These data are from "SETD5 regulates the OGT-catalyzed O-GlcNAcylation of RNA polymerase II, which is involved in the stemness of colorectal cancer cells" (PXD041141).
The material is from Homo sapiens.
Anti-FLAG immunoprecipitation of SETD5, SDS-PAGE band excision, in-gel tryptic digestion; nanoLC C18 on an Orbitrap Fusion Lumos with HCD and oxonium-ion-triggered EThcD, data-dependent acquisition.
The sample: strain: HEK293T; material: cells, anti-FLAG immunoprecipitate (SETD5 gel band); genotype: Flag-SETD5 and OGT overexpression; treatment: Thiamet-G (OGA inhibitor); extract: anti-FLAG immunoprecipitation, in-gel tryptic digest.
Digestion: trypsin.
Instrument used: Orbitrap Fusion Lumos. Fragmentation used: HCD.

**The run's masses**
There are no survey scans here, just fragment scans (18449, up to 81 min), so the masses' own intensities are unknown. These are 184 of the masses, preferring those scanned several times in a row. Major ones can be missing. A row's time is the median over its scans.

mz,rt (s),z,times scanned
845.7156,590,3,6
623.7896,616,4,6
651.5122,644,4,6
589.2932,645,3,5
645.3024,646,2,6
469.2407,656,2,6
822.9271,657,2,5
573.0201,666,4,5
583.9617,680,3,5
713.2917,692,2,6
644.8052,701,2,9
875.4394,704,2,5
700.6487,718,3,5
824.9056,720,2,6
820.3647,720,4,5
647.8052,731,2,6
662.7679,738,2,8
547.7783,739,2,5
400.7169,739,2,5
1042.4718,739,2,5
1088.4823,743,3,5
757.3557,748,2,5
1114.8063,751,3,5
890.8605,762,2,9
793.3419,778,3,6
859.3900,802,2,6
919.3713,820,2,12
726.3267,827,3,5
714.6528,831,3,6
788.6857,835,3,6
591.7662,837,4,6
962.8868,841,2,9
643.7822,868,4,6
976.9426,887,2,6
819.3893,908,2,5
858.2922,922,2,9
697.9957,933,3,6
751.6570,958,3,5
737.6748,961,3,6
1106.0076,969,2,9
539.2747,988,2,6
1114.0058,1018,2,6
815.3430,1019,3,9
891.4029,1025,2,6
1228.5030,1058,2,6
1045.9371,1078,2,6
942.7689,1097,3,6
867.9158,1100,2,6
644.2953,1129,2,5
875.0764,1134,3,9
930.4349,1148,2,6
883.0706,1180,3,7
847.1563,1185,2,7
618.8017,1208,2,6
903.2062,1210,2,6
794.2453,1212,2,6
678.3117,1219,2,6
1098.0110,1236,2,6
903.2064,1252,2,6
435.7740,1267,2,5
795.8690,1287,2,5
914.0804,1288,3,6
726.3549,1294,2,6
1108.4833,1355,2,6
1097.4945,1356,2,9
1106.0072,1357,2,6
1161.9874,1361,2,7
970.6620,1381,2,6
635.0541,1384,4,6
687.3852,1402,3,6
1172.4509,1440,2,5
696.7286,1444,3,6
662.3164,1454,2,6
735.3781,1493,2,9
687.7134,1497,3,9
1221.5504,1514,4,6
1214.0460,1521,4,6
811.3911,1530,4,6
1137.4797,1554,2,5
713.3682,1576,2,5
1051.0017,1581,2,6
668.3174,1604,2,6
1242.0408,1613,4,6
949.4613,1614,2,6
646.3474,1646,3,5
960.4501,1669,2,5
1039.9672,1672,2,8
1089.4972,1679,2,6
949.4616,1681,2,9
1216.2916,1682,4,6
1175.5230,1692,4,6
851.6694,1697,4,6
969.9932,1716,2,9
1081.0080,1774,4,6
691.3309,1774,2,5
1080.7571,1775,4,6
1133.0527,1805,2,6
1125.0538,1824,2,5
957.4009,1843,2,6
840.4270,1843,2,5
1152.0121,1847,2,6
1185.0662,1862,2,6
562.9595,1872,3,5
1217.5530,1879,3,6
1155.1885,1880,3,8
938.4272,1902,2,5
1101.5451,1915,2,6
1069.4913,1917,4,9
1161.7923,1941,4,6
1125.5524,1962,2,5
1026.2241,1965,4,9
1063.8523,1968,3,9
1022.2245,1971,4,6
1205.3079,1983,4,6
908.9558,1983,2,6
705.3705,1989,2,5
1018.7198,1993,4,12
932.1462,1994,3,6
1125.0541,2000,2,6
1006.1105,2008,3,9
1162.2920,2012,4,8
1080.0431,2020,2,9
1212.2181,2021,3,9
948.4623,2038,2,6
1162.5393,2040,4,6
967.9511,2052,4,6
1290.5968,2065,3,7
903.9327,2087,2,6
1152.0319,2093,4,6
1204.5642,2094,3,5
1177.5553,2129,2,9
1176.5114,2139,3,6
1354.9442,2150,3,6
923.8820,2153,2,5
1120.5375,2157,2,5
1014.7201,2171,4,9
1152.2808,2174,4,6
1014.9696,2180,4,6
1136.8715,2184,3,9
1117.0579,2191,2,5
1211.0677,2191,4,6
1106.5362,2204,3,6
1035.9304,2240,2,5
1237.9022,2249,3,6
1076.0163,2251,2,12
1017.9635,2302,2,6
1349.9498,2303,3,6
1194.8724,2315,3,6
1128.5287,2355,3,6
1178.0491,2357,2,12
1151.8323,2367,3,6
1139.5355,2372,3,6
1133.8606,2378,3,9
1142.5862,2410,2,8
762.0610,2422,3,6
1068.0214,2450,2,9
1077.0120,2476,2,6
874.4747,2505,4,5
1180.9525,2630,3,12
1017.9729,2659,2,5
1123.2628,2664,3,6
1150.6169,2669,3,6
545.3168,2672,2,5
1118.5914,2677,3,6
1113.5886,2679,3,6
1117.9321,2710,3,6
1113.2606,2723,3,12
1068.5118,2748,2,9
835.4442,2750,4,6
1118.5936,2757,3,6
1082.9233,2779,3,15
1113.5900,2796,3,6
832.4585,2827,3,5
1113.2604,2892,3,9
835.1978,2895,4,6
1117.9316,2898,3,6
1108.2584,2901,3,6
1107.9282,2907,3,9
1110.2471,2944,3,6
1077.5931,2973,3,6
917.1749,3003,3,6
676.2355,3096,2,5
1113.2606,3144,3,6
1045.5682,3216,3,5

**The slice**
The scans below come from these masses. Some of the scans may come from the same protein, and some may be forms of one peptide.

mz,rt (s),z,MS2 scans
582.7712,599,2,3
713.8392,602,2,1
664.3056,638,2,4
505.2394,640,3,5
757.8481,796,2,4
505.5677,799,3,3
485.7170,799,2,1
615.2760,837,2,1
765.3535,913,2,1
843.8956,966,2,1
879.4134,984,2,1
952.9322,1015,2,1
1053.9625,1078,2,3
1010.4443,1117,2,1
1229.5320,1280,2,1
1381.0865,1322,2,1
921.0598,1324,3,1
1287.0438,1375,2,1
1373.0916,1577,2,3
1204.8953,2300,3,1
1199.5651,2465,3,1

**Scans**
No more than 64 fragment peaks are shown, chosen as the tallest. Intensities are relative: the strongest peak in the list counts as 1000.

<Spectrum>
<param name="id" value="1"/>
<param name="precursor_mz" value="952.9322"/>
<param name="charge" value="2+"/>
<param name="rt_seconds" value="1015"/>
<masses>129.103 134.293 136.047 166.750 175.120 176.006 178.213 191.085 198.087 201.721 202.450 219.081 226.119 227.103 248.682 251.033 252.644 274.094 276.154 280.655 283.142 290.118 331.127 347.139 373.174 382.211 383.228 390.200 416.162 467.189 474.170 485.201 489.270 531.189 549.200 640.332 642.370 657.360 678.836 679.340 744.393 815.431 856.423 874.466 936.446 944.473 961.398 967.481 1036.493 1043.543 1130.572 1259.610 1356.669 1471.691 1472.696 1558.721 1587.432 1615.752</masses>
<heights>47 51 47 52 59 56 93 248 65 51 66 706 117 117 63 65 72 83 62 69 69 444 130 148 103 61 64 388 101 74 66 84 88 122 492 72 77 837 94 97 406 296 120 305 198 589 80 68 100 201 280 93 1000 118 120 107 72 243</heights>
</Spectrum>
Putative IDs: {"M[+15.9949]AAGSDPESVEASPAVNEK": 0.99}
Explained peaks: y1-H2O at 129.103 | a2 at 191.085 | b2 at 219.081 | b3-CH4SO at 226.119 | PE internal at 227.103 | y2 at 276.154 | b4-CH4SO at 283.142 | b3 at 290.118 | AGSD internal at 331.127 | b4 at 347.139 | y3-NH3 at 373.174 | PAVN internal at 382.211 | y3 at 390.200 | b5-H2O at 416.162 | b6-CH4SO at 485.201 | y4 at 489.270 | b6-H2O at 531.189 | b6 at 549.200 | y6-NH3 at 640.332 | y6 at 657.360 | y13++ at 678.836 | y13++ 13C at 679.340 | y7 at 744.393 | y8 at 815.431 | y9 at 944.473 | b10 at 961.398 | y10 at 1043.543 | y11 at 1130.572 | y12 at 1259.610 | y13 at 1356.669 | y14 at 1471.691 | y14 13C at 1472.696 | y15 at 1558.721 | y16 at 1615.752

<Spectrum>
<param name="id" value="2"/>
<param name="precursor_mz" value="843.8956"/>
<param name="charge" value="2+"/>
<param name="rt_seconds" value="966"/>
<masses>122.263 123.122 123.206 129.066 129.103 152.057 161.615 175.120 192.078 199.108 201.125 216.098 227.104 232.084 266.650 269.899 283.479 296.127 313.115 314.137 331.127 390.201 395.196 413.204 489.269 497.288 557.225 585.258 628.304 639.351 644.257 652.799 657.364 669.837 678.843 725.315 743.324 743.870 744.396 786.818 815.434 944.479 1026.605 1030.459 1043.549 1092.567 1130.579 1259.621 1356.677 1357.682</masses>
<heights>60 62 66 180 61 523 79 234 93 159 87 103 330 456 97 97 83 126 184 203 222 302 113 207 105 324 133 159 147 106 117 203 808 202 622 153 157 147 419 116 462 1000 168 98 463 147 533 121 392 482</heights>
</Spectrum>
Compared with scan 1, this peptide measures about 218.07 Da lighter. Recurring here: that scan's y7, y8, y9, y10, y11, y12, y13 and y13++. Shifted by that mass: scan 1's b4 to 129.066 (b2 here), b6 to 331.127 (b4 here), b10 to 743.324 (b8 here).
Putative IDs: {"AGSDPESVEASPAVNEK": 0.99}
Explained peaks: b2 at 129.066 | y1-H2O at 129.103 | PE-CO internal at 199.108 | b3 at 216.098 | PE internal at 227.104 | PES-H2O internal at 296.127 | b4-H2O at 313.115 | PES internal at 314.137 | b4 at 331.127 | y3 at 390.201 | PESV internal at 413.204 | y4 at 489.269 | b6 at 557.225 | y6-H2O at 639.351 | b7 at 644.257 | y6 at 657.364 | y13-H2O++ at 669.837 | y13++ at 678.843 | b8-H2O at 725.315 | b8 at 743.324 | y7 at 744.396 | y8 at 815.434 | y9 at 944.479 | y10 at 1043.549 | y11 at 1130.579 | y12 at 1259.621 | y13 at 1356.677 | y13 13C at 1357.682

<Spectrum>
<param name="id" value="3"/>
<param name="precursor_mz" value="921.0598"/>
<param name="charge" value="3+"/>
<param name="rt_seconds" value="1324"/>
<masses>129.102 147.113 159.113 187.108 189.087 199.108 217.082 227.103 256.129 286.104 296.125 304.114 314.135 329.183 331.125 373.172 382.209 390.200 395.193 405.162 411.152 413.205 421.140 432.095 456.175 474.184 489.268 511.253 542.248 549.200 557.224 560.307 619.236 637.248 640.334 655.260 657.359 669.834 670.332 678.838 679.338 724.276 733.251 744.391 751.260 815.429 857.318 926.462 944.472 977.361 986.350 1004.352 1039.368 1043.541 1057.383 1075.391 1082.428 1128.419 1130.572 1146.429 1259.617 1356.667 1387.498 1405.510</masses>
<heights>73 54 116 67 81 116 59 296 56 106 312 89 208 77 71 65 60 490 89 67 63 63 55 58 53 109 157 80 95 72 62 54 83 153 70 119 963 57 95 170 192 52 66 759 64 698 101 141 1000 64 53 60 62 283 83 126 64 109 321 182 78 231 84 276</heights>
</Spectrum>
Against scan 1, this peptide measures about 856.31 Da heavier. Recurring here: that scan's y7, y8, y9, y10, y11, y12, y13 and y13++. Moved by the same mass: that scan's b2 to 1075.391 (b10 here), b3 to 1146.429 (b11 here), b6 to 1405.510 (b14 here).
Putative IDs: {"TSDTSYSDM[+15.9949]AAGSDPESVEASPAVNEK": 0.99}
Explained peaks: y1-H2O at 129.102 | y1 at 147.113 | SV-CO internal at 159.113 | SV internal at 187.108 | b2 at 189.087 | PE-CO internal at 199.108 | DT internal at 217.082 | PE internal at 227.103 | ASP internal at 256.129 | b3-H2O at 286.104 | PES-H2O internal at 296.125 | b3 at 304.114 | PES internal at 314.135 | y6++ at 329.183 | AGSD internal at 331.125 | y3-NH3 at 373.172 | PAVN internal at 382.209 | y3 at 390.200 | b4 at 405.162 | PESV internal at 413.205 | SDM[+15.9949]A internal at 421.140 | b5-H2O at 474.184 | y4 at 489.268 | PAVNE internal at 511.253 | PESVE internal at 542.248 | y5 at 560.307 | b6-H2O at 637.248 | y6-NH3 at 640.334 | b6 at 655.260 | y6 at 657.359 | y13-H2O++ at 669.834 | y13++ at 678.838 | y13++ 13C at 679.338 | b7-H2O at 724.276 | y7 at 744.391 | y8 at 815.429 | b8 at 857.318 | y9-H2O at 926.462 | y9 at 944.472 | b9-H2O at 986.350 | b9 at 1004.352 | y10 at 1043.541 | b10-H2O at 1057.383 | b10 at 1075.391 | b11-CH4SO at 1082.428 | b11-H2O at 1128.419 | y11 at 1130.572 | b11 at 1146.429 | y12 at 1259.617 | y13 at 1356.667 | b14-H2O at 1387.498 | b14 at 1405.510

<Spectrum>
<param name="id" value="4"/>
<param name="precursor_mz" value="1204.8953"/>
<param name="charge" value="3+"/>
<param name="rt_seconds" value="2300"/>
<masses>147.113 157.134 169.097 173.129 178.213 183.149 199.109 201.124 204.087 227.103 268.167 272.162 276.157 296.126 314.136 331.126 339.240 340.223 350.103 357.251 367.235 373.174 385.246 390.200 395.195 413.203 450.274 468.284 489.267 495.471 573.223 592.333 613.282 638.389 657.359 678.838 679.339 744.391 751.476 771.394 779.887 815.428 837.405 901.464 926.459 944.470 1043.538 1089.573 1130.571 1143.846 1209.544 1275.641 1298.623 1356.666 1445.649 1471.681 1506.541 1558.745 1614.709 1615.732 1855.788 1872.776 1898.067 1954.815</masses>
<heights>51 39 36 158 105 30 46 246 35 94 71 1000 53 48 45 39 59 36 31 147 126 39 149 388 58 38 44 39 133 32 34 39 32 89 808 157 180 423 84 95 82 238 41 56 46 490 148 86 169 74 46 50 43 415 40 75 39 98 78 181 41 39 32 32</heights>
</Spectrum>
Relative to scan 3, the neutral mass is about 851.51 Da heavier. Shared peaks include that scan's y6, y7, y8, y9, y10, y11, y13 and y13++.
Putative IDs: {"SIAIPLGVTTSDTSYSDM[+15.9949]AAGSDPESVEASPAVNEK": 0.99}
Explained peaks: y1 at 147.113 | PA internal at 169.097 | a2 at 173.129 | PE-CO internal at 199.109 | b2 at 201.124 | PE internal at 227.103 | PLG internal at 268.167 | b3 at 272.162 | y2 at 276.157 | PES-H2O internal at 296.126 | PES internal at 314.136 | AGSD internal at 331.126 | SDM[+15.9949] internal at 350.103 | a4 at 357.251 | b4-H2O at 367.235 | y3-NH3 at 373.174 | b4 at 385.246 | y3 at 390.200 | PESV internal at 413.203 | PLGVT internal at 468.284 | y4 at 489.267 | PESVEA internal at 613.282 | y6 at 657.359 | y13++ at 678.838 | y13++ 13C at 679.339 | y7 at 744.391 | b8 at 751.476 | y8 at 815.428 | y9-H2O at 926.459 | y9 at 944.470 | y10 at 1043.538 | y11 at 1130.571 | y13 at 1356.666

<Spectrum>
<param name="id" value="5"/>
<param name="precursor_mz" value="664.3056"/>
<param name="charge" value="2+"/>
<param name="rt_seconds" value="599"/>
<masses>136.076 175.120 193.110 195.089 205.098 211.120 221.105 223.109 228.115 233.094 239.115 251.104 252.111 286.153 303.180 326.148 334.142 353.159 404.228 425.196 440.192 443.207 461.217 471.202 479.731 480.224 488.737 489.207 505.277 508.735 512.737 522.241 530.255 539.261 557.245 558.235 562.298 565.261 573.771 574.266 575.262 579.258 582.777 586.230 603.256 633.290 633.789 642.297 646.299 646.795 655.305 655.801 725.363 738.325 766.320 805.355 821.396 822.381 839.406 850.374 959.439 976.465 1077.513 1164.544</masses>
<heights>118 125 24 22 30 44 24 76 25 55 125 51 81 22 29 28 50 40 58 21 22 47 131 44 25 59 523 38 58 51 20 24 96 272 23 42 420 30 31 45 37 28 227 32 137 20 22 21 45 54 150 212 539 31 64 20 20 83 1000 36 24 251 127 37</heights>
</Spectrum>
Putative IDs: {"YSTHNYGTTQR": 0.99}
Explained peaks: immonium Y at 136.076 | y1 at 175.120 | TH-CO internal at 211.120 | TH-H2O internal at 221.105 | a2 at 223.109 | b2-H2O at 233.094 | TH internal at 239.115 | b2 at 251.104 | HN internal at 252.111 | y2-NH3 at 286.153 | y2 at 303.180 | STH internal at 326.148 | b3-H2O at 334.142 | THN internal at 353.159 | y3 at 404.228 | STHN internal at 440.192 | b4-H2O at 471.202 | y8-H2O++ at 479.731 | y8-NH3++ at 480.224 | y8++ at 488.737 | y4 at 505.277 | y9-H2O++ at 530.255 | y9++ at 539.261 | y5 at 562.298 | y10-H2O++ at 573.771 | y10-NH3++ at 574.266 | a5 at 575.262 | y10++ at 582.777 | b5-NH3 at 586.230 | b5 at 603.256 | precursor-H2O++ at 655.305 | precursor-NH3++ at 655.801 | y6 at 725.363 | a6 at 738.325 | b6 at 766.320 | y7-H2O at 821.396 | y7-NH3 at 822.381 | y7 at 839.406 | y8-NH3 at 959.439 | y8 at 976.465 | y9 at 1077.513 | y10 at 1164.544

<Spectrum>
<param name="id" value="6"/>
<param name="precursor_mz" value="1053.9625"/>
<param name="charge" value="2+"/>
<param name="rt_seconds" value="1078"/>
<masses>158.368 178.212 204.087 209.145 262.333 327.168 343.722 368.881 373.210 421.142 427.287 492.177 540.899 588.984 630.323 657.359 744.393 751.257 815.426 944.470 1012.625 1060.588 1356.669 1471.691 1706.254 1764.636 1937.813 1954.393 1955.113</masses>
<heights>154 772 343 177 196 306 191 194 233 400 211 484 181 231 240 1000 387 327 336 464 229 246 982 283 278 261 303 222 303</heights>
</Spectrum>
Compared with scan 1, this peptide measures about 202.06 Da heavier. The peaks in common include scan 1's y6, y7, y8, y9, y13 and y14. Shifted by that mass: that scan's b2 to 421.142 (b4 here), b3 to 492.177 (b5 here), b6 to 751.257 (b8 here).
Putative IDs: {"SDM[+15.9949]AAGSDPESVEASPAVNEK": 0.90}
Explained peaks: ASPA internal at 327.168 | b4 at 421.142 | b5 at 492.177 | y6 at 657.359 | y7 at 744.393 | b8 at 751.257 | y8 at 815.426 | y9 at 944.470 | y13 at 1356.669 | y14 at 1471.691

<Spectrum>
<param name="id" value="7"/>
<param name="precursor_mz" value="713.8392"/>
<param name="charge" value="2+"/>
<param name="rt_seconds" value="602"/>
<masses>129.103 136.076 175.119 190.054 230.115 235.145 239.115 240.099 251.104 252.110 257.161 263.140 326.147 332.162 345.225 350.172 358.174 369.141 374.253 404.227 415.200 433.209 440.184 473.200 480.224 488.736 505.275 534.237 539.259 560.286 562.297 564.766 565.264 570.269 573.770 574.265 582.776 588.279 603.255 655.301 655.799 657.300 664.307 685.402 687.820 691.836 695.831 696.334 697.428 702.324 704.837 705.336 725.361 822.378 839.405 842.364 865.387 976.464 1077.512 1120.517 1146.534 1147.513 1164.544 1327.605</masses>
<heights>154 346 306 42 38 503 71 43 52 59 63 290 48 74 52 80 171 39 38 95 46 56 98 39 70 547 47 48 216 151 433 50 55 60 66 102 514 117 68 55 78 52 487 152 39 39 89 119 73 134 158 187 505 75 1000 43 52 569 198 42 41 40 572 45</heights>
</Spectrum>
Compared with scan 5, the neutral mass is about 99.07 Da heavier. Recurring here: scan 5's y6, y7, y8, y8++, y9, y9++, y10 and y10++. Shifted by that mass: that scan's b2 to 350.172 (b3 here), b5 to 702.324 (b6 here), b6 to 865.387 (b7 here).
Putative IDs: {"VYSTHNYGTTQR": 0.99}
Explained peaks: immonium Y at 136.076 | y1 at 175.119 | TQ internal at 230.115 | a2 at 235.145 | TH internal at 239.115 | YS internal at 251.104 | HN internal at 252.110 | b2 at 263.140 | STH internal at 326.147 | b3-H2O at 332.162 | b3 at 350.172 | y3 at 404.227 | b4-H2O at 433.209 | y8-NH3++ at 480.224 | y8++ at 488.736 | y4 at 505.275 | y9++ at 539.259 | a5 at 560.286 | y5 at 562.297 | b5-H2O at 570.269 | y10-H2O++ at 573.770 | y10-NH3++ at 574.265 | y10++ at 582.776 | b5 at 588.279 | y11-H2O++ at 655.301 | y11-NH3++ at 655.799 | y11++ at 664.307 | b6 at 702.324 | precursor-H2O++ at 704.837 | precursor-H2O++ 13C at 705.336 | y6 at 725.361 | y7-NH3 at 822.378 | y7 at 839.405 | b7 at 865.387 | y8 at 976.464 | y9 at 1077.512 | y10-H2O at 1146.534 | y10-NH3 at 1147.513 | y10 at 1164.544 | y11 at 1327.605

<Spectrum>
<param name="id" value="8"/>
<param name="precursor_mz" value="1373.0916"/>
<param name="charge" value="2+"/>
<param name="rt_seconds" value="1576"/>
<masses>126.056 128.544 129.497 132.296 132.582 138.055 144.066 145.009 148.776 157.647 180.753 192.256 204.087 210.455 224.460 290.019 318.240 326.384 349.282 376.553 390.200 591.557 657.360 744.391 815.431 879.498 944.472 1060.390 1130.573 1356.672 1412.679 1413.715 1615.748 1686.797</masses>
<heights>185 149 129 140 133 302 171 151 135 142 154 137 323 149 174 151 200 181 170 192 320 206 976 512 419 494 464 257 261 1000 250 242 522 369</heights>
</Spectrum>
Against scan 3, the neutral mass is about 15.99 Da lighter. Recurring here: scan 3's y3, y6, y7, y8, y9, y11 and y13.
Putative IDs: {"TSDTSYSDMAAGSDPESVEASPAVNEK": 0.90}
Explained peaks: y3 at 390.200 | y6 at 657.360 | y7 at 744.391 | y8 at 815.431 | y9 at 944.472 | y11 at 1130.573 | y13 at 1356.672 | y16 at 1615.748 | y17 at 1686.797

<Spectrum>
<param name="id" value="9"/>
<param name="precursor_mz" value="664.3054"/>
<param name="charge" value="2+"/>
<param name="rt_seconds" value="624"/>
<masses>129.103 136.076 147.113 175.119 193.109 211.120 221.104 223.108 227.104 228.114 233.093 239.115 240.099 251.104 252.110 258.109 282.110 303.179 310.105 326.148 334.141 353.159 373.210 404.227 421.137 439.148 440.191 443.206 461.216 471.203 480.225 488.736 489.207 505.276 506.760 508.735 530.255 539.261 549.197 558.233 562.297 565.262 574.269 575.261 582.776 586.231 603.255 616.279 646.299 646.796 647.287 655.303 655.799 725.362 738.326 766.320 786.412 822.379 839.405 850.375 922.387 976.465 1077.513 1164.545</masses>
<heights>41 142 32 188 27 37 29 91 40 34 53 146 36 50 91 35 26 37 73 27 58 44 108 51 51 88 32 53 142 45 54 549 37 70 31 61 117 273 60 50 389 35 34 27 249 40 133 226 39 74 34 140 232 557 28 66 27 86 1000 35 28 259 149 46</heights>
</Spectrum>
Same precursor as scan 5 and at about the same time. Recurring here: scan 5's y6, y7, y8, y8++, y9, y9++, y10 and y10++.
Putative IDs: {"YSTHNYGTTQR": 0.99}
Explained peaks: immonium Y at 136.076 | y1 at 175.119 | TH-CO internal at 211.120 | TH-H2O internal at 221.104 | a2 at 223.108 | b2-H2O at 233.093 | TH internal at 239.115 | b2 at 251.104 | HN internal at 252.110 | y2 at 303.179 | STH internal at 326.148 | b3-H2O at 334.141 | THN internal at 353.159 | y3 at 404.227 | STHN internal at 440.191 | a4 at 461.216 | b4-H2O at 471.203 | y8-NH3++ at 480.225 | y8++ at 488.736 | b4 at 489.207 | y4 at 505.276 | y9-H2O++ at 530.255 | y9++ at 539.261 | y5 at 562.297 | a5 at 575.261 | y10++ at 582.776 | b5-NH3 at 586.231 | b5 at 603.255 | precursor-H2O++ at 655.303 | precursor-NH3++ at 655.799 | y6 at 725.362 | a6 at 738.326 | b6 at 766.320 | y7-NH3 at 822.379 | y7 at 839.405 | y8 at 976.465 | y9 at 1077.513 | y10 at 1164.545

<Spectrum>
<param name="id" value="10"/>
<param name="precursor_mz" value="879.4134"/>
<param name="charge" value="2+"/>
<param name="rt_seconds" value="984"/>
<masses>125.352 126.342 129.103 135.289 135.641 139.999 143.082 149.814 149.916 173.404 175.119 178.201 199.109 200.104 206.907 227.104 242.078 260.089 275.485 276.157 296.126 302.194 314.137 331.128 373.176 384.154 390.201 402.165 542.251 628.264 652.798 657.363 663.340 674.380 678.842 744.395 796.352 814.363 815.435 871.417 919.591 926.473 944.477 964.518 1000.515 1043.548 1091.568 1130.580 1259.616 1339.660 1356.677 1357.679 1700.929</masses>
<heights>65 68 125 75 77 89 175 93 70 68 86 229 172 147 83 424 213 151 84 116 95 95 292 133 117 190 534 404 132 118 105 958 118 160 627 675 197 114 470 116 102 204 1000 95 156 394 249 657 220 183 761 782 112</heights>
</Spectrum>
Compared with scan 2, the neutral mass is about 71.04 Da heavier. Shared peaks include that scan's y7, y8, y9, y10, y11, y12, y13 and y13++. Shifted by that mass: that scan's b2 to 200.104 (b3 here), b4 to 402.165 (b5 here), b6 to 628.264 (b7 here), b8 to 814.363 (b9 here).
Putative IDs: {"AAGSDPESVEASPAVNEK": 0.99}
Explained peaks: y1-H2O at 129.103 | b2 at 143.082 | PE-CO internal at 199.109 | b3 at 200.104 | PE internal at 227.104 | GSD-H2O internal at 242.078 | GSD internal at 260.089 | y2 at 276.157 | PES-H2O internal at 296.126 | PES internal at 314.137 | AGSD internal at 331.128 | y3-NH3 at 373.176 | b5-H2O at 384.154 | y3 at 390.201 | b5 at 402.165 | PESVE internal at 542.251 | b7 at 628.264 | y6 at 657.363 | y13++ at 678.842 | y7 at 744.395 | b9-H2O at 796.352 | b9 at 814.363 | y8 at 815.435 | y9-H2O at 926.473 | y9 at 944.477 | y10 at 1043.548 | y11 at 1130.580 | y12 at 1259.616 | y13-NH3 at 1339.660 | y13 at 1356.677 | y13 13C at 1357.679

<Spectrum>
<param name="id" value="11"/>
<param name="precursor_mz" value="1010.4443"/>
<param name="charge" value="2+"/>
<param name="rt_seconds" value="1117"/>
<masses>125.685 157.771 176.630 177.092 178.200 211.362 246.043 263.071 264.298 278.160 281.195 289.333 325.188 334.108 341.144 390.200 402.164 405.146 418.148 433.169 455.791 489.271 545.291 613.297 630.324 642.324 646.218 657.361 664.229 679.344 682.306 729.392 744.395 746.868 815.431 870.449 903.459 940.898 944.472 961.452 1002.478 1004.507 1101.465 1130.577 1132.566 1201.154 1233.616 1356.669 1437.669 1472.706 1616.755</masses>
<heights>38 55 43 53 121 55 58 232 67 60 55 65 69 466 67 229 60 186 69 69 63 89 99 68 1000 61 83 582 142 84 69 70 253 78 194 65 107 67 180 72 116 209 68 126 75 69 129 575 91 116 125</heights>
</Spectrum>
Relative to scan 6, this peptide measures about 87.04 Da lighter. Recurring here: scan 6's y6, y7, y8, y9 and y13. Moved by the same mass: that scan's b4 to 334.108 (b3 here), b5 to 405.146 (b4 here), b8 to 664.229 (b7 here).
Putative IDs: {"DM[+15.9949]AAGSDPESVEASPAVNEK": 0.99}
Explained peaks: b2 at 263.071 | b3 at 334.108 | y3 at 390.200 | b4 at 405.146 | y4 at 489.271 | b7-H2O at 646.218 | y6 at 657.361 | b7 at 664.229 | y7 at 744.395 | y8 at 815.431 | y9 at 944.472 | y11 at 1130.577 | y13 at 1356.669

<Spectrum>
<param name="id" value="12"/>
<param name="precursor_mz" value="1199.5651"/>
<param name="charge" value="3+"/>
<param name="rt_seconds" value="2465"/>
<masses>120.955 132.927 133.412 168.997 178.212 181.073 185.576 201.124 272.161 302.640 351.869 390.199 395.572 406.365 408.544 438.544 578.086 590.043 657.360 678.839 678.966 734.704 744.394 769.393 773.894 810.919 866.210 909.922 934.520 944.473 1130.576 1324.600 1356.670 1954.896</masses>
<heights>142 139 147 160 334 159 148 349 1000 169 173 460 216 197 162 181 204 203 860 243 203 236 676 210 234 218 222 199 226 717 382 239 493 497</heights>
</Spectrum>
Against scan 4, this peptide measures about 15.99 Da lighter. Shared peaks include that scan's b3, y3, y6, y7, y9, y11, y13 and y13++.
Putative IDs: {"SIAIPLGVTTSDTSYSDMAAGSDPESVEASPAVNEK": 0.60}
Explained peaks: b2 at 201.124 | b3 at 272.161 | y3 at 390.199 | y6 at 657.360 | y13++ at 678.839 | y7 at 744.394 | y9 at 944.473 | y11 at 1130.576 | y13 at 1356.670

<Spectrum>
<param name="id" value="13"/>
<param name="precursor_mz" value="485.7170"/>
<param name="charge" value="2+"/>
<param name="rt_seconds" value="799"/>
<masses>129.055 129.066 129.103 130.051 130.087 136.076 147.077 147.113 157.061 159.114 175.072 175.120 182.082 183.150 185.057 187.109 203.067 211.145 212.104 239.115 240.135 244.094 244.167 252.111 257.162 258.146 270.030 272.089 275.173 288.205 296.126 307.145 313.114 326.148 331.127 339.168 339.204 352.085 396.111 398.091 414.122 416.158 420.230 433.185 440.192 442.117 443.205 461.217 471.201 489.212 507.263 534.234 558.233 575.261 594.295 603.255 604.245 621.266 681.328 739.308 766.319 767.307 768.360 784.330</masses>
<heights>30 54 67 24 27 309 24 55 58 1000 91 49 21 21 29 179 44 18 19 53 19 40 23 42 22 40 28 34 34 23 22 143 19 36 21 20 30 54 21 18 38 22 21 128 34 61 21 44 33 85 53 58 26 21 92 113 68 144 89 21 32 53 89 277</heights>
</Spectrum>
Putative IDs: {"SVYSTHNY": 0.99}
Explained peaks: immonium Y at 136.076 | a2 at 159.114 | y1 at 182.082 | b2 at 187.109 | TH internal at 239.115 | HN internal at 252.111 | y2 at 296.126 | STH internal at 326.148 | y3-NH3 at 416.158 | y3 at 433.185 | STHN internal at 440.192 | YSTH internal at 489.212 | y4 at 534.234 | y5-H2O at 603.255 | y5-NH3 at 604.245 | y5 at 621.266 | y6-H2O at 766.319 | y6-NH3 at 767.307 | y6 at 784.330

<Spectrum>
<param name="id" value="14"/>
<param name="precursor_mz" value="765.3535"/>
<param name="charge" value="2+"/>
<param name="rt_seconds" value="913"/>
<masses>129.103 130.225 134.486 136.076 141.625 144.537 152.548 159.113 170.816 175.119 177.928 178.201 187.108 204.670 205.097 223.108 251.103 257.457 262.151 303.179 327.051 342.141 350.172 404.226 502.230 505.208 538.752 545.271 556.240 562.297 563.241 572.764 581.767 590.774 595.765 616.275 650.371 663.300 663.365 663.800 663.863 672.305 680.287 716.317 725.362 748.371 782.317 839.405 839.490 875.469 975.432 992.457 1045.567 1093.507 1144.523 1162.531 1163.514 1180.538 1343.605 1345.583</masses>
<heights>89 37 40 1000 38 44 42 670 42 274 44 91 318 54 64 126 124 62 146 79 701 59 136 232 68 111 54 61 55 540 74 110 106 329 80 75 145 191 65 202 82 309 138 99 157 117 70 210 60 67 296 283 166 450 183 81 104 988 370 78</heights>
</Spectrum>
Relative to scan 7, the neutral mass is about 103.03 Da heavier. Recurring here: that scan's y1, y3, y5, y6 and y7. Shifted by that mass, divided by the ion's charge: that scan's y9 to 1180.538 (y10 here), y9++ to 590.774 (y10++ here).
Putative IDs: {"SVYSTH[+15.9949]NYGTTQR": 0.90}
Explained peaks: immonium Y at 136.076 | a2 at 159.113 | y1 at 175.119 | b2 at 187.108 | YS-CO internal at 223.108 | YS internal at 251.103 | y2 at 303.179 | STH[+15.9949] internal at 342.141 | b3 at 350.172 | y3 at 404.226 | YSTH[+15.9949] internal at 505.208 | y5-NH3 at 545.271 | y5 at 562.297 | y10-H2O++ at 581.767 | y10++ at 590.774 | y11-H2O++ at 663.300 | y11-H2O++ 13C at 663.800 | y11++ at 672.305 | y6 at 725.362 | y7 at 839.405 | y8-NH3 at 975.432 | y8 at 992.457 | y9 at 1093.507 | y10-H2O at 1162.531 | y10-NH3 at 1163.514 | y10 at 1180.538 | y11 at 1343.605

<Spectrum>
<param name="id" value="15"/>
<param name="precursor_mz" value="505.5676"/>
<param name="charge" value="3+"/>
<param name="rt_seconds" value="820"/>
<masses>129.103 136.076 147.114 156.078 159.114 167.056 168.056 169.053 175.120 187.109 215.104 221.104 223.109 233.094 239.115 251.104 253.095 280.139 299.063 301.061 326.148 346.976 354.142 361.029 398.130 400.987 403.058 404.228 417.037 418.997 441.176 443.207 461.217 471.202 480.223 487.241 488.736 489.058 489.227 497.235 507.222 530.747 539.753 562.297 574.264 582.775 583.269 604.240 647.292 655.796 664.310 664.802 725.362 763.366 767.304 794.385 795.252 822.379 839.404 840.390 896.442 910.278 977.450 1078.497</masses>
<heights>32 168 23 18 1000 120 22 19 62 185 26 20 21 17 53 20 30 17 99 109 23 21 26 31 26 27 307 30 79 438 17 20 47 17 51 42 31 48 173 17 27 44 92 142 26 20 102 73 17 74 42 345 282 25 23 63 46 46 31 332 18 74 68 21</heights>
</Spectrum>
Relative to scan 14, this peptide measures about 15.01 Da lighter. The peaks in common include scan 14's b2, y1, y3, y5 and y6. Shifted by that mass, divided by the ion's charge: scan 14's y8 to 977.450, y9 to 1078.497, y10++ to 583.269, y11++ to 664.802.
Putative IDs: {"SVYSTHN[+0.9840]YGTTQR": 0.98}
Explained peaks: immonium Y at 136.076 | a2 at 159.114 | y1 at 175.120 | b2 at 187.109 | TH-H2O internal at 221.104 | YS-CO internal at 223.109 | YS-H2O internal at 233.094 | TH internal at 239.115 | YS internal at 251.104 | HN[+0.9840] internal at 253.095 | STH internal at 326.148 | THN[+0.9840] internal at 354.142 | y3 at 404.228 | STHN[+0.9840] internal at 441.176 | y8-H2O++ at 480.223 | y8++ at 489.227 | y9-H2O++ at 530.747 | y9++ at 539.753 | y5 at 562.297 | y10-H2O++ at 574.264 | y10++ at 583.269 | y11-H2O++ at 655.796 | y11++ at 664.802 | y6 at 725.362 | y7-H2O at 822.379 | y7 at 840.390 | y8 at 977.450 | y9 at 1078.497

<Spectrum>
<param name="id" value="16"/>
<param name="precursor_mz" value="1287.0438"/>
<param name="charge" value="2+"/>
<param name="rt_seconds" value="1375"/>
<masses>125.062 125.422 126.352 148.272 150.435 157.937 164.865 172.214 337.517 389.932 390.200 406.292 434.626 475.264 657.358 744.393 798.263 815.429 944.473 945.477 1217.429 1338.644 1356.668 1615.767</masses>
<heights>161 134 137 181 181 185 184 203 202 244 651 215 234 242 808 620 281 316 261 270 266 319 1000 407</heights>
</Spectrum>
Against scan 3, the neutral mass is about 188.08 Da lighter. Recurring here: that scan's y3, y6, y7, y8, y9 and y13. Moved by the same mass: scan 3's b14 to 1217.429 (b12 here).
Putative IDs: {"DTSYSDM[+15.9949]AAGSDPESVEASPAVNEK": 0.90}
Explained peaks: y3 at 390.200 | y6 at 657.358 | y7 at 744.393 | b7-H2O at 798.263 | y8 at 815.429 | y9 at 944.473 | y9 13C at 945.477 | b12 at 1217.429 | y13 at 1356.668 | y16 at 1615.767

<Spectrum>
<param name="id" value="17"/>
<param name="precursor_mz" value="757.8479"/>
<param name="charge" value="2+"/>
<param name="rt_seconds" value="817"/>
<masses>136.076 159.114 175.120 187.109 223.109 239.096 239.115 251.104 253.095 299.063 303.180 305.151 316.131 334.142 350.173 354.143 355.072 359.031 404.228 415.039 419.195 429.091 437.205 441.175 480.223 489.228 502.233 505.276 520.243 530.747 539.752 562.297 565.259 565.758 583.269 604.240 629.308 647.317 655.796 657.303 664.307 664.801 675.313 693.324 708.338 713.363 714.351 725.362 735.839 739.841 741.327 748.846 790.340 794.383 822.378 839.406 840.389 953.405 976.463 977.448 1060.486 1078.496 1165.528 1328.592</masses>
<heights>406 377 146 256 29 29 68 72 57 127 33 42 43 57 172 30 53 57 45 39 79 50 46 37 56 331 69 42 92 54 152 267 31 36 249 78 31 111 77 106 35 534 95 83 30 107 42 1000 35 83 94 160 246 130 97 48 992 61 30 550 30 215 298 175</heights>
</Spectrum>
Same neutral mass as scan 15, at another charge and at about the same time. Shared peaks include scan 15's y6, y7, y8, y8++, y9, y9++, y10++ and y11++.
Putative IDs: {"SVYSTHN[+0.9840]YGTTQR": 0.99}
Explained peaks: immonium Y at 136.076 | a2 at 159.114 | y1 at 175.120 | b2 at 187.109 | YS-CO internal at 223.109 | TH internal at 239.115 | YS internal at 251.104 | HN[+0.9840] internal at 253.095 | y2 at 303.180 | b3 at 350.173 | THN[+0.9840] internal at 354.143 | y3 at 404.228 | b4-H2O at 419.195 | b4 at 437.205 | STHN[+0.9840] internal at 441.175 | y8-H2O++ at 480.223 | y8++ at 489.228 | y4 at 505.276 | b5-H2O at 520.243 | y9-H2O++ at 530.747 | y9++ at 539.752 | y5 at 562.297 | y10++ at 583.269 | a6 at 647.317 | y11-H2O++ at 655.796 | b6-H2O at 657.303 | y11++ at 664.801 | b6 at 675.313 | y6-NH3 at 708.338 | y6 at 725.362 | precursor-H2O++ at 748.846 | b7 at 790.340 | y7-H2O at 822.378 | y7 at 840.389 | b8 at 953.405 | y8 at 977.448 | y9-H2O at 1060.486 | y9 at 1078.496 | y10 at 1165.528 | y11 at 1328.592

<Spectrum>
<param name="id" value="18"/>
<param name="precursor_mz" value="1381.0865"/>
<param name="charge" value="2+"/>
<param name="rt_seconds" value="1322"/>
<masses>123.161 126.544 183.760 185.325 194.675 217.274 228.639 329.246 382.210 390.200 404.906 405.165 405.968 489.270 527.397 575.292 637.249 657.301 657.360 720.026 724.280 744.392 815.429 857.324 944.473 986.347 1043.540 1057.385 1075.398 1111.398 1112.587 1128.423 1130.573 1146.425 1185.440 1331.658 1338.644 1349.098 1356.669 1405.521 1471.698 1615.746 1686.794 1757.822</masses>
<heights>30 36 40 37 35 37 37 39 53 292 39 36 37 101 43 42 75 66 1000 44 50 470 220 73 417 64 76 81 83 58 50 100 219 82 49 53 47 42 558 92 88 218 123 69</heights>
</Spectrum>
The same neutral mass as scan 3, in a different charge state and at about the same time. Recurring here: that scan's y4, y6, y7, y8, y9, y10, y11 and y13.
Putative IDs: {"TSDTSYSDM[+15.9949]AAGSDPESVEASPAVNEK": 0.99}
Explained peaks: PAVN internal at 382.210 | y3 at 390.200 | b4 at 405.165 | y4 at 489.270 | b6-H2O at 637.249 | y6 at 657.360 | b7-H2O at 724.280 | y7 at 744.392 | y8 at 815.429 | b8 at 857.324 | y9 at 944.473 | b9-H2O at 986.347 | y10 at 1043.540 | b10-H2O at 1057.385 | b10 at 1075.398 | b11-H2O at 1128.423 | y11 at 1130.573 | b11 at 1146.425 | b12-H2O at 1185.440 | precursor-CH4SO++ at 1349.098 | y13 at 1356.669 | b14 at 1405.521 | y14 at 1471.698 | y16 at 1615.746 | y17 at 1686.794 | y18 at 1757.822

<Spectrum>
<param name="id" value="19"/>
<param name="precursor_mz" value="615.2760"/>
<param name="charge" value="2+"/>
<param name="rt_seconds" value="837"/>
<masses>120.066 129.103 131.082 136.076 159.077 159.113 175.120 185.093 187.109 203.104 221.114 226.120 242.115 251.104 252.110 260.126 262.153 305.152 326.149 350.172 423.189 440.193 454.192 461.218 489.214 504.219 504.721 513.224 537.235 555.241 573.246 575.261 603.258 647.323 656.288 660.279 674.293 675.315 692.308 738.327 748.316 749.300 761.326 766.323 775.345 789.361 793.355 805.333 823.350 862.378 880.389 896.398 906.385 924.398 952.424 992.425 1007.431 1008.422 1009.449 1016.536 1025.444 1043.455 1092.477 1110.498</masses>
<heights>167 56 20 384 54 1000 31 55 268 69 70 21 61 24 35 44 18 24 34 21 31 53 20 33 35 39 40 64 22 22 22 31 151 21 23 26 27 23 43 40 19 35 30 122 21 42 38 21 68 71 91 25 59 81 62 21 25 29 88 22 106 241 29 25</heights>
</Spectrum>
Compared with scan 13, this peptide measures about 259.12 Da heavier. Recurring here: scan 13's b2. Moved by the same mass: that scan's y2 to 555.241 (y5 here), y3 to 692.308 (y6 here), y4 to 793.355 (y7 here), y5 to 880.389 (y8 here), y6 to 1043.455 (y9 here).
Putative IDs: {"SVYSTHNYGTT": 0.99}
Explained peaks: y1 at 120.066 | GT-CO internal at 131.082 | immonium Y at 136.076 | GT internal at 159.077 | a2 at 159.113 | b2 at 187.109 | y2-H2O at 203.104 | y2 at 221.114 | YS internal at 251.104 | HN internal at 252.110 | y3-H2O at 260.126 | STH internal at 326.149 | b3 at 350.172 | y4-H2O at 423.189 | STHN internal at 440.193 | YSTH internal at 489.214 | y9-H2O++ at 513.224 | y5-H2O at 537.235 | y5 at 555.241 | a6 at 647.323 | y6-H2O at 674.293 | b6 at 675.315 | y6 at 692.308 | y7-H2O at 775.345 | b7 at 789.361 | y7 at 793.355 | y8-H2O at 862.378 | y8 at 880.389 | b8 at 952.424 | b9-NH3 at 992.425 | b9 at 1009.449 | y9-H2O at 1025.444 | y9 at 1043.455 | b10-H2O at 1092.477 | b10 at 1110.498

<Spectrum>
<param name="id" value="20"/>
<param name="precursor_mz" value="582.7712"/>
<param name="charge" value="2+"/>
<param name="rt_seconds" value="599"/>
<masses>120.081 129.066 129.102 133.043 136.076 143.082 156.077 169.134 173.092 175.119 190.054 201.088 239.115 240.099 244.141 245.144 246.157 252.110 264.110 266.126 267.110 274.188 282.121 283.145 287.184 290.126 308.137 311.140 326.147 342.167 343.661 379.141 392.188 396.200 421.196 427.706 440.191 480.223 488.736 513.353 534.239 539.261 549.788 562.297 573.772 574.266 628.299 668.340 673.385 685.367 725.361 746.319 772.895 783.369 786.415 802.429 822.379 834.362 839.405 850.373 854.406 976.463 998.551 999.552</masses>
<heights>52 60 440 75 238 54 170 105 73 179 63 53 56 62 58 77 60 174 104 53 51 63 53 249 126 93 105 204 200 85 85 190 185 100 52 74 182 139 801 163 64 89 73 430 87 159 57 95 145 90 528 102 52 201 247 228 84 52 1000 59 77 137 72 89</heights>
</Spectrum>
Against scan 9, the neutral mass is about 163.07 Da lighter. Recurring here: that scan's y1, y5, y6, y7, y8, y8++ and y9++. Shifted by that mass: that scan's b4 to 326.147 (b3 here), b5 to 440.191 (b4 here).
Putative IDs: {"STHNYGTTQR": 0.99}
Explained peaks: immonium Y at 136.076 | y1 at 175.119 | TH internal at 239.115 | HN internal at 252.110 | b3-H2O at 308.137 | b3 at 326.147 | b4 at 440.191 | y8-NH3++ at 480.223 | y8++ at 488.736 | y9++ at 539.261 | y5 at 562.297 | precursor-H2O++ at 573.772 | precursor-NH3++ at 574.266 | y6 at 725.361 | y7-NH3 at 822.379 | y7 at 839.405 | y8 at 976.463

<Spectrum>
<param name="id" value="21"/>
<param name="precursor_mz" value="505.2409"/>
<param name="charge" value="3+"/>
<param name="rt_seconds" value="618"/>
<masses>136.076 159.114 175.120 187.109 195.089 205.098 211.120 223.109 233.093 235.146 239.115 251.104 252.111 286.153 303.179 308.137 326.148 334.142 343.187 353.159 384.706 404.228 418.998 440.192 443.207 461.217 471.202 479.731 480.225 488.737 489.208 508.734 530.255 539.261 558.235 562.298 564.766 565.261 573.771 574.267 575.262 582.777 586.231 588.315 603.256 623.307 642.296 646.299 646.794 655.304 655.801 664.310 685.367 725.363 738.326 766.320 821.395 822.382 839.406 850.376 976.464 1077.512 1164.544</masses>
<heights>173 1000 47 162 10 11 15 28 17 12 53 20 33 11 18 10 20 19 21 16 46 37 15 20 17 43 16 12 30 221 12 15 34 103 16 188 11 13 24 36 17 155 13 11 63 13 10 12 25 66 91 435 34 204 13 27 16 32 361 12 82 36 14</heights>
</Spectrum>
Against scan 15, this peptide measures about 0.98 Da lighter. Shared peaks include scan 15's b2, y1, y3, y5 and y6. Moved by the same mass, divided by the ion's charge: that scan's y7 to 839.406, y8 to 976.464, y8++ to 488.737, y9 to 1077.512, y9++ to 539.261.
Putative IDs: {"SVYSTHNYGTTQR": 0.99}
Explained peaks: immonium Y at 136.076 | a2 at 159.114 | y1 at 175.120 | b2 at 187.109 | TH-CO internal at 211.120 | YS-CO internal at 223.109 | YS-H2O internal at 233.093 | TH internal at 239.115 | YS internal at 251.104 | HN internal at 252.111 | y2-NH3 at 286.153 | y2 at 303.179 | STH-H2O internal at 308.137 | STH internal at 326.148 | THN internal at 353.159 | y3 at 404.228 | STHN internal at 440.192 | y11+++ at 443.207 | y8-H2O++ at 479.731 | y8-NH3++ at 480.225 | y8++ at 488.737 | y9-H2O++ at 530.255 | y9++ at 539.261 | y5 at 562.298 | y10-H2O++ at 573.771 | y10-NH3++ at 574.267 | y10++ at 582.777 | y11-H2O++ at 655.304 | y11-NH3++ at 655.801 | y11++ at 664.310 | y6 at 725.363 | y7-H2O at 821.395 | y7-NH3 at 822.382 | y7 at 839.406 | y8 at 976.464 | y9 at 1077.512 | y10 at 1164.544

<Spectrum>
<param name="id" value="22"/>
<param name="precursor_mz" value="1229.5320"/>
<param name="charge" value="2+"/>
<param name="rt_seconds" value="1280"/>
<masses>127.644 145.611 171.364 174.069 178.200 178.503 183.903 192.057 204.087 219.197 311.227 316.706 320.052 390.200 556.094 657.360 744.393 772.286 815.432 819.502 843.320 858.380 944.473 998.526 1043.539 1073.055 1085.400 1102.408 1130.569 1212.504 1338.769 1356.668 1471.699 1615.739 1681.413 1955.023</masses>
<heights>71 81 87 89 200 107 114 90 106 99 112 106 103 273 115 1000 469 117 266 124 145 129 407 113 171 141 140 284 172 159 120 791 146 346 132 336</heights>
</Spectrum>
Compared with scan 16, this peptide measures about 115.02 Da lighter. Recurring here: that scan's y3, y6, y7, y8, y9, y13 and y16. Moved by the same mass: scan 16's b12 to 1102.408 (b11 here).
Putative IDs: {"TSYSDM[+15.9949]AAGSDPESVEASPAVNEK": 0.90}
Explained peaks: y3 at 390.200 | y6 at 657.360 | y7 at 744.393 | b7 at 772.286 | y8 at 815.432 | b8 at 843.320 | y9 at 944.473 | y10 at 1043.539 | b11 at 1102.408 | y11 at 1130.569 | y13 at 1356.668 | y14 at 1471.699 | y16 at 1615.739

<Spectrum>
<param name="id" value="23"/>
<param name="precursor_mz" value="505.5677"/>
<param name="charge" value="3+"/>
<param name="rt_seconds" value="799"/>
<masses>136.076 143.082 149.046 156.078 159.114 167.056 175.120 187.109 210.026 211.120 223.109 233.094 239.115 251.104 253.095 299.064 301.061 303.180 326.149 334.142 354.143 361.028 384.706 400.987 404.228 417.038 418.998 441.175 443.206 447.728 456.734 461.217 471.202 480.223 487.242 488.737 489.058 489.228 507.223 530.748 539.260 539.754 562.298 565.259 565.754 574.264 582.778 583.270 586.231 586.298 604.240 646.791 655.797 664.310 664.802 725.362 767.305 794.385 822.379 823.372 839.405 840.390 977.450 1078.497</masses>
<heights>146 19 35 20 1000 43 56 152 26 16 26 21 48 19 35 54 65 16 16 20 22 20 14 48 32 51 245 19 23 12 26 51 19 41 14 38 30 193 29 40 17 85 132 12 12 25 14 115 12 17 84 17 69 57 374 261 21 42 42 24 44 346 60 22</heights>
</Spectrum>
Same neutral mass as scan 17, at another charge and at about the same time. The peaks in common include scan 17's y6, y7, y8, y8++, y9, y9++, y10++ and y11++.
Putative IDs: {"SVYSTHN[+0.9840]YGTTQR": 0.98}
Explained peaks: immonium Y at 136.076 | a2 at 159.114 | y1 at 175.120 | b2 at 187.109 | TH-CO internal at 211.120 | YS-CO internal at 223.109 | YS-H2O internal at 233.094 | TH internal at 239.115 | YS internal at 251.104 | HN[+0.9840] internal at 253.095 | y2 at 303.180 | STH internal at 326.149 | THN[+0.9840] internal at 354.143 | y3 at 404.228 | STHN[+0.9840] internal at 441.175 | y8-H2O++ at 480.223 | y8++ at 489.228 | y9-H2O++ at 530.748 | y9++ at 539.754 | y5 at 562.298 | y10-H2O++ at 574.264 | y10++ at 583.270 | y11-H2O++ at 655.797 | y11++ at 664.802 | y6 at 725.362 | y7-H2O at 822.379 | y7 at 840.390 | y8 at 977.450 | y9 at 1078.497

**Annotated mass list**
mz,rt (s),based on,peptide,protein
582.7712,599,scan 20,STHNYGTTQR,SETD5
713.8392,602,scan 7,VYSTHNYGTTQR,SETD5
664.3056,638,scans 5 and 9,YSTHNYGTTQR,SETD5
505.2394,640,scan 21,SVYSTHNYGTTQR,SETD5
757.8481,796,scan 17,SVYSTHN[+0.9840]YGTTQR,SETD5
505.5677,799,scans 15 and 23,SVYSTHN[+0.9840]YGTTQR,SETD5
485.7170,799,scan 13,SVYSTHNY,SETD5
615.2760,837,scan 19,SVYSTHNYGTT,SETD5
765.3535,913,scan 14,SVYSTH[+15.9949]NYGTTQR,SETD5
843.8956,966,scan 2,AGSDPESVEASPAVNEK,SETD5
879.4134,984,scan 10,AAGSDPESVEASPAVNEK,SETD5
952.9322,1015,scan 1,M[+15.9949]AAGSDPESVEASPAVNEK,SETD5
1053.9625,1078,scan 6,SDM[+15.9949]AAGSDPESVEASPAVNEK,SETD5
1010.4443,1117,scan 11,DM[+15.9949]AAGSDPESVEASPAVNEK,SETD5
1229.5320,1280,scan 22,TSYSDM[+15.9949]AAGSDPESVEASPAVNEK,SETD5
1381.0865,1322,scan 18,TSDTSYSDM[+15.9949]AAGSDPESVEASPAVNEK,SETD5
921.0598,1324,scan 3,TSDTSYSDM[+15.9949]AAGSDPESVEASPAVNEK,SETD5
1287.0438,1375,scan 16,DTSYSDM[+15.9949]AAGSDPESVEASPAVNEK,SETD5
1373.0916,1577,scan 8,TSDTSYSDMAAGSDPESVEASPAVNEK,SETD5
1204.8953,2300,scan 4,SIAIPLGVTTSDTSYSDM[+15.9949]AAGSDPESVEASPAVNEK,SETD5
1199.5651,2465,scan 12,SIAIPLGVTTSDTSYSDMAAGSDPESVEASPAVNEK (uncertain),"SETD5, if the peptide is right"

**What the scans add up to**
- Scans 1, 2, 3, 4, 5, 6, 7, 8, 9, 10, 11, 13, 14, 15, 16, 17, 18, 19, 20, 21, 22 and 23: 15 peptides of Histone-lysine N-methyltransferase SETD5 (SETD5, Q9C0A6). These scans cover residues 2-50 of its 1442 residues. Scan 12 may belong here too.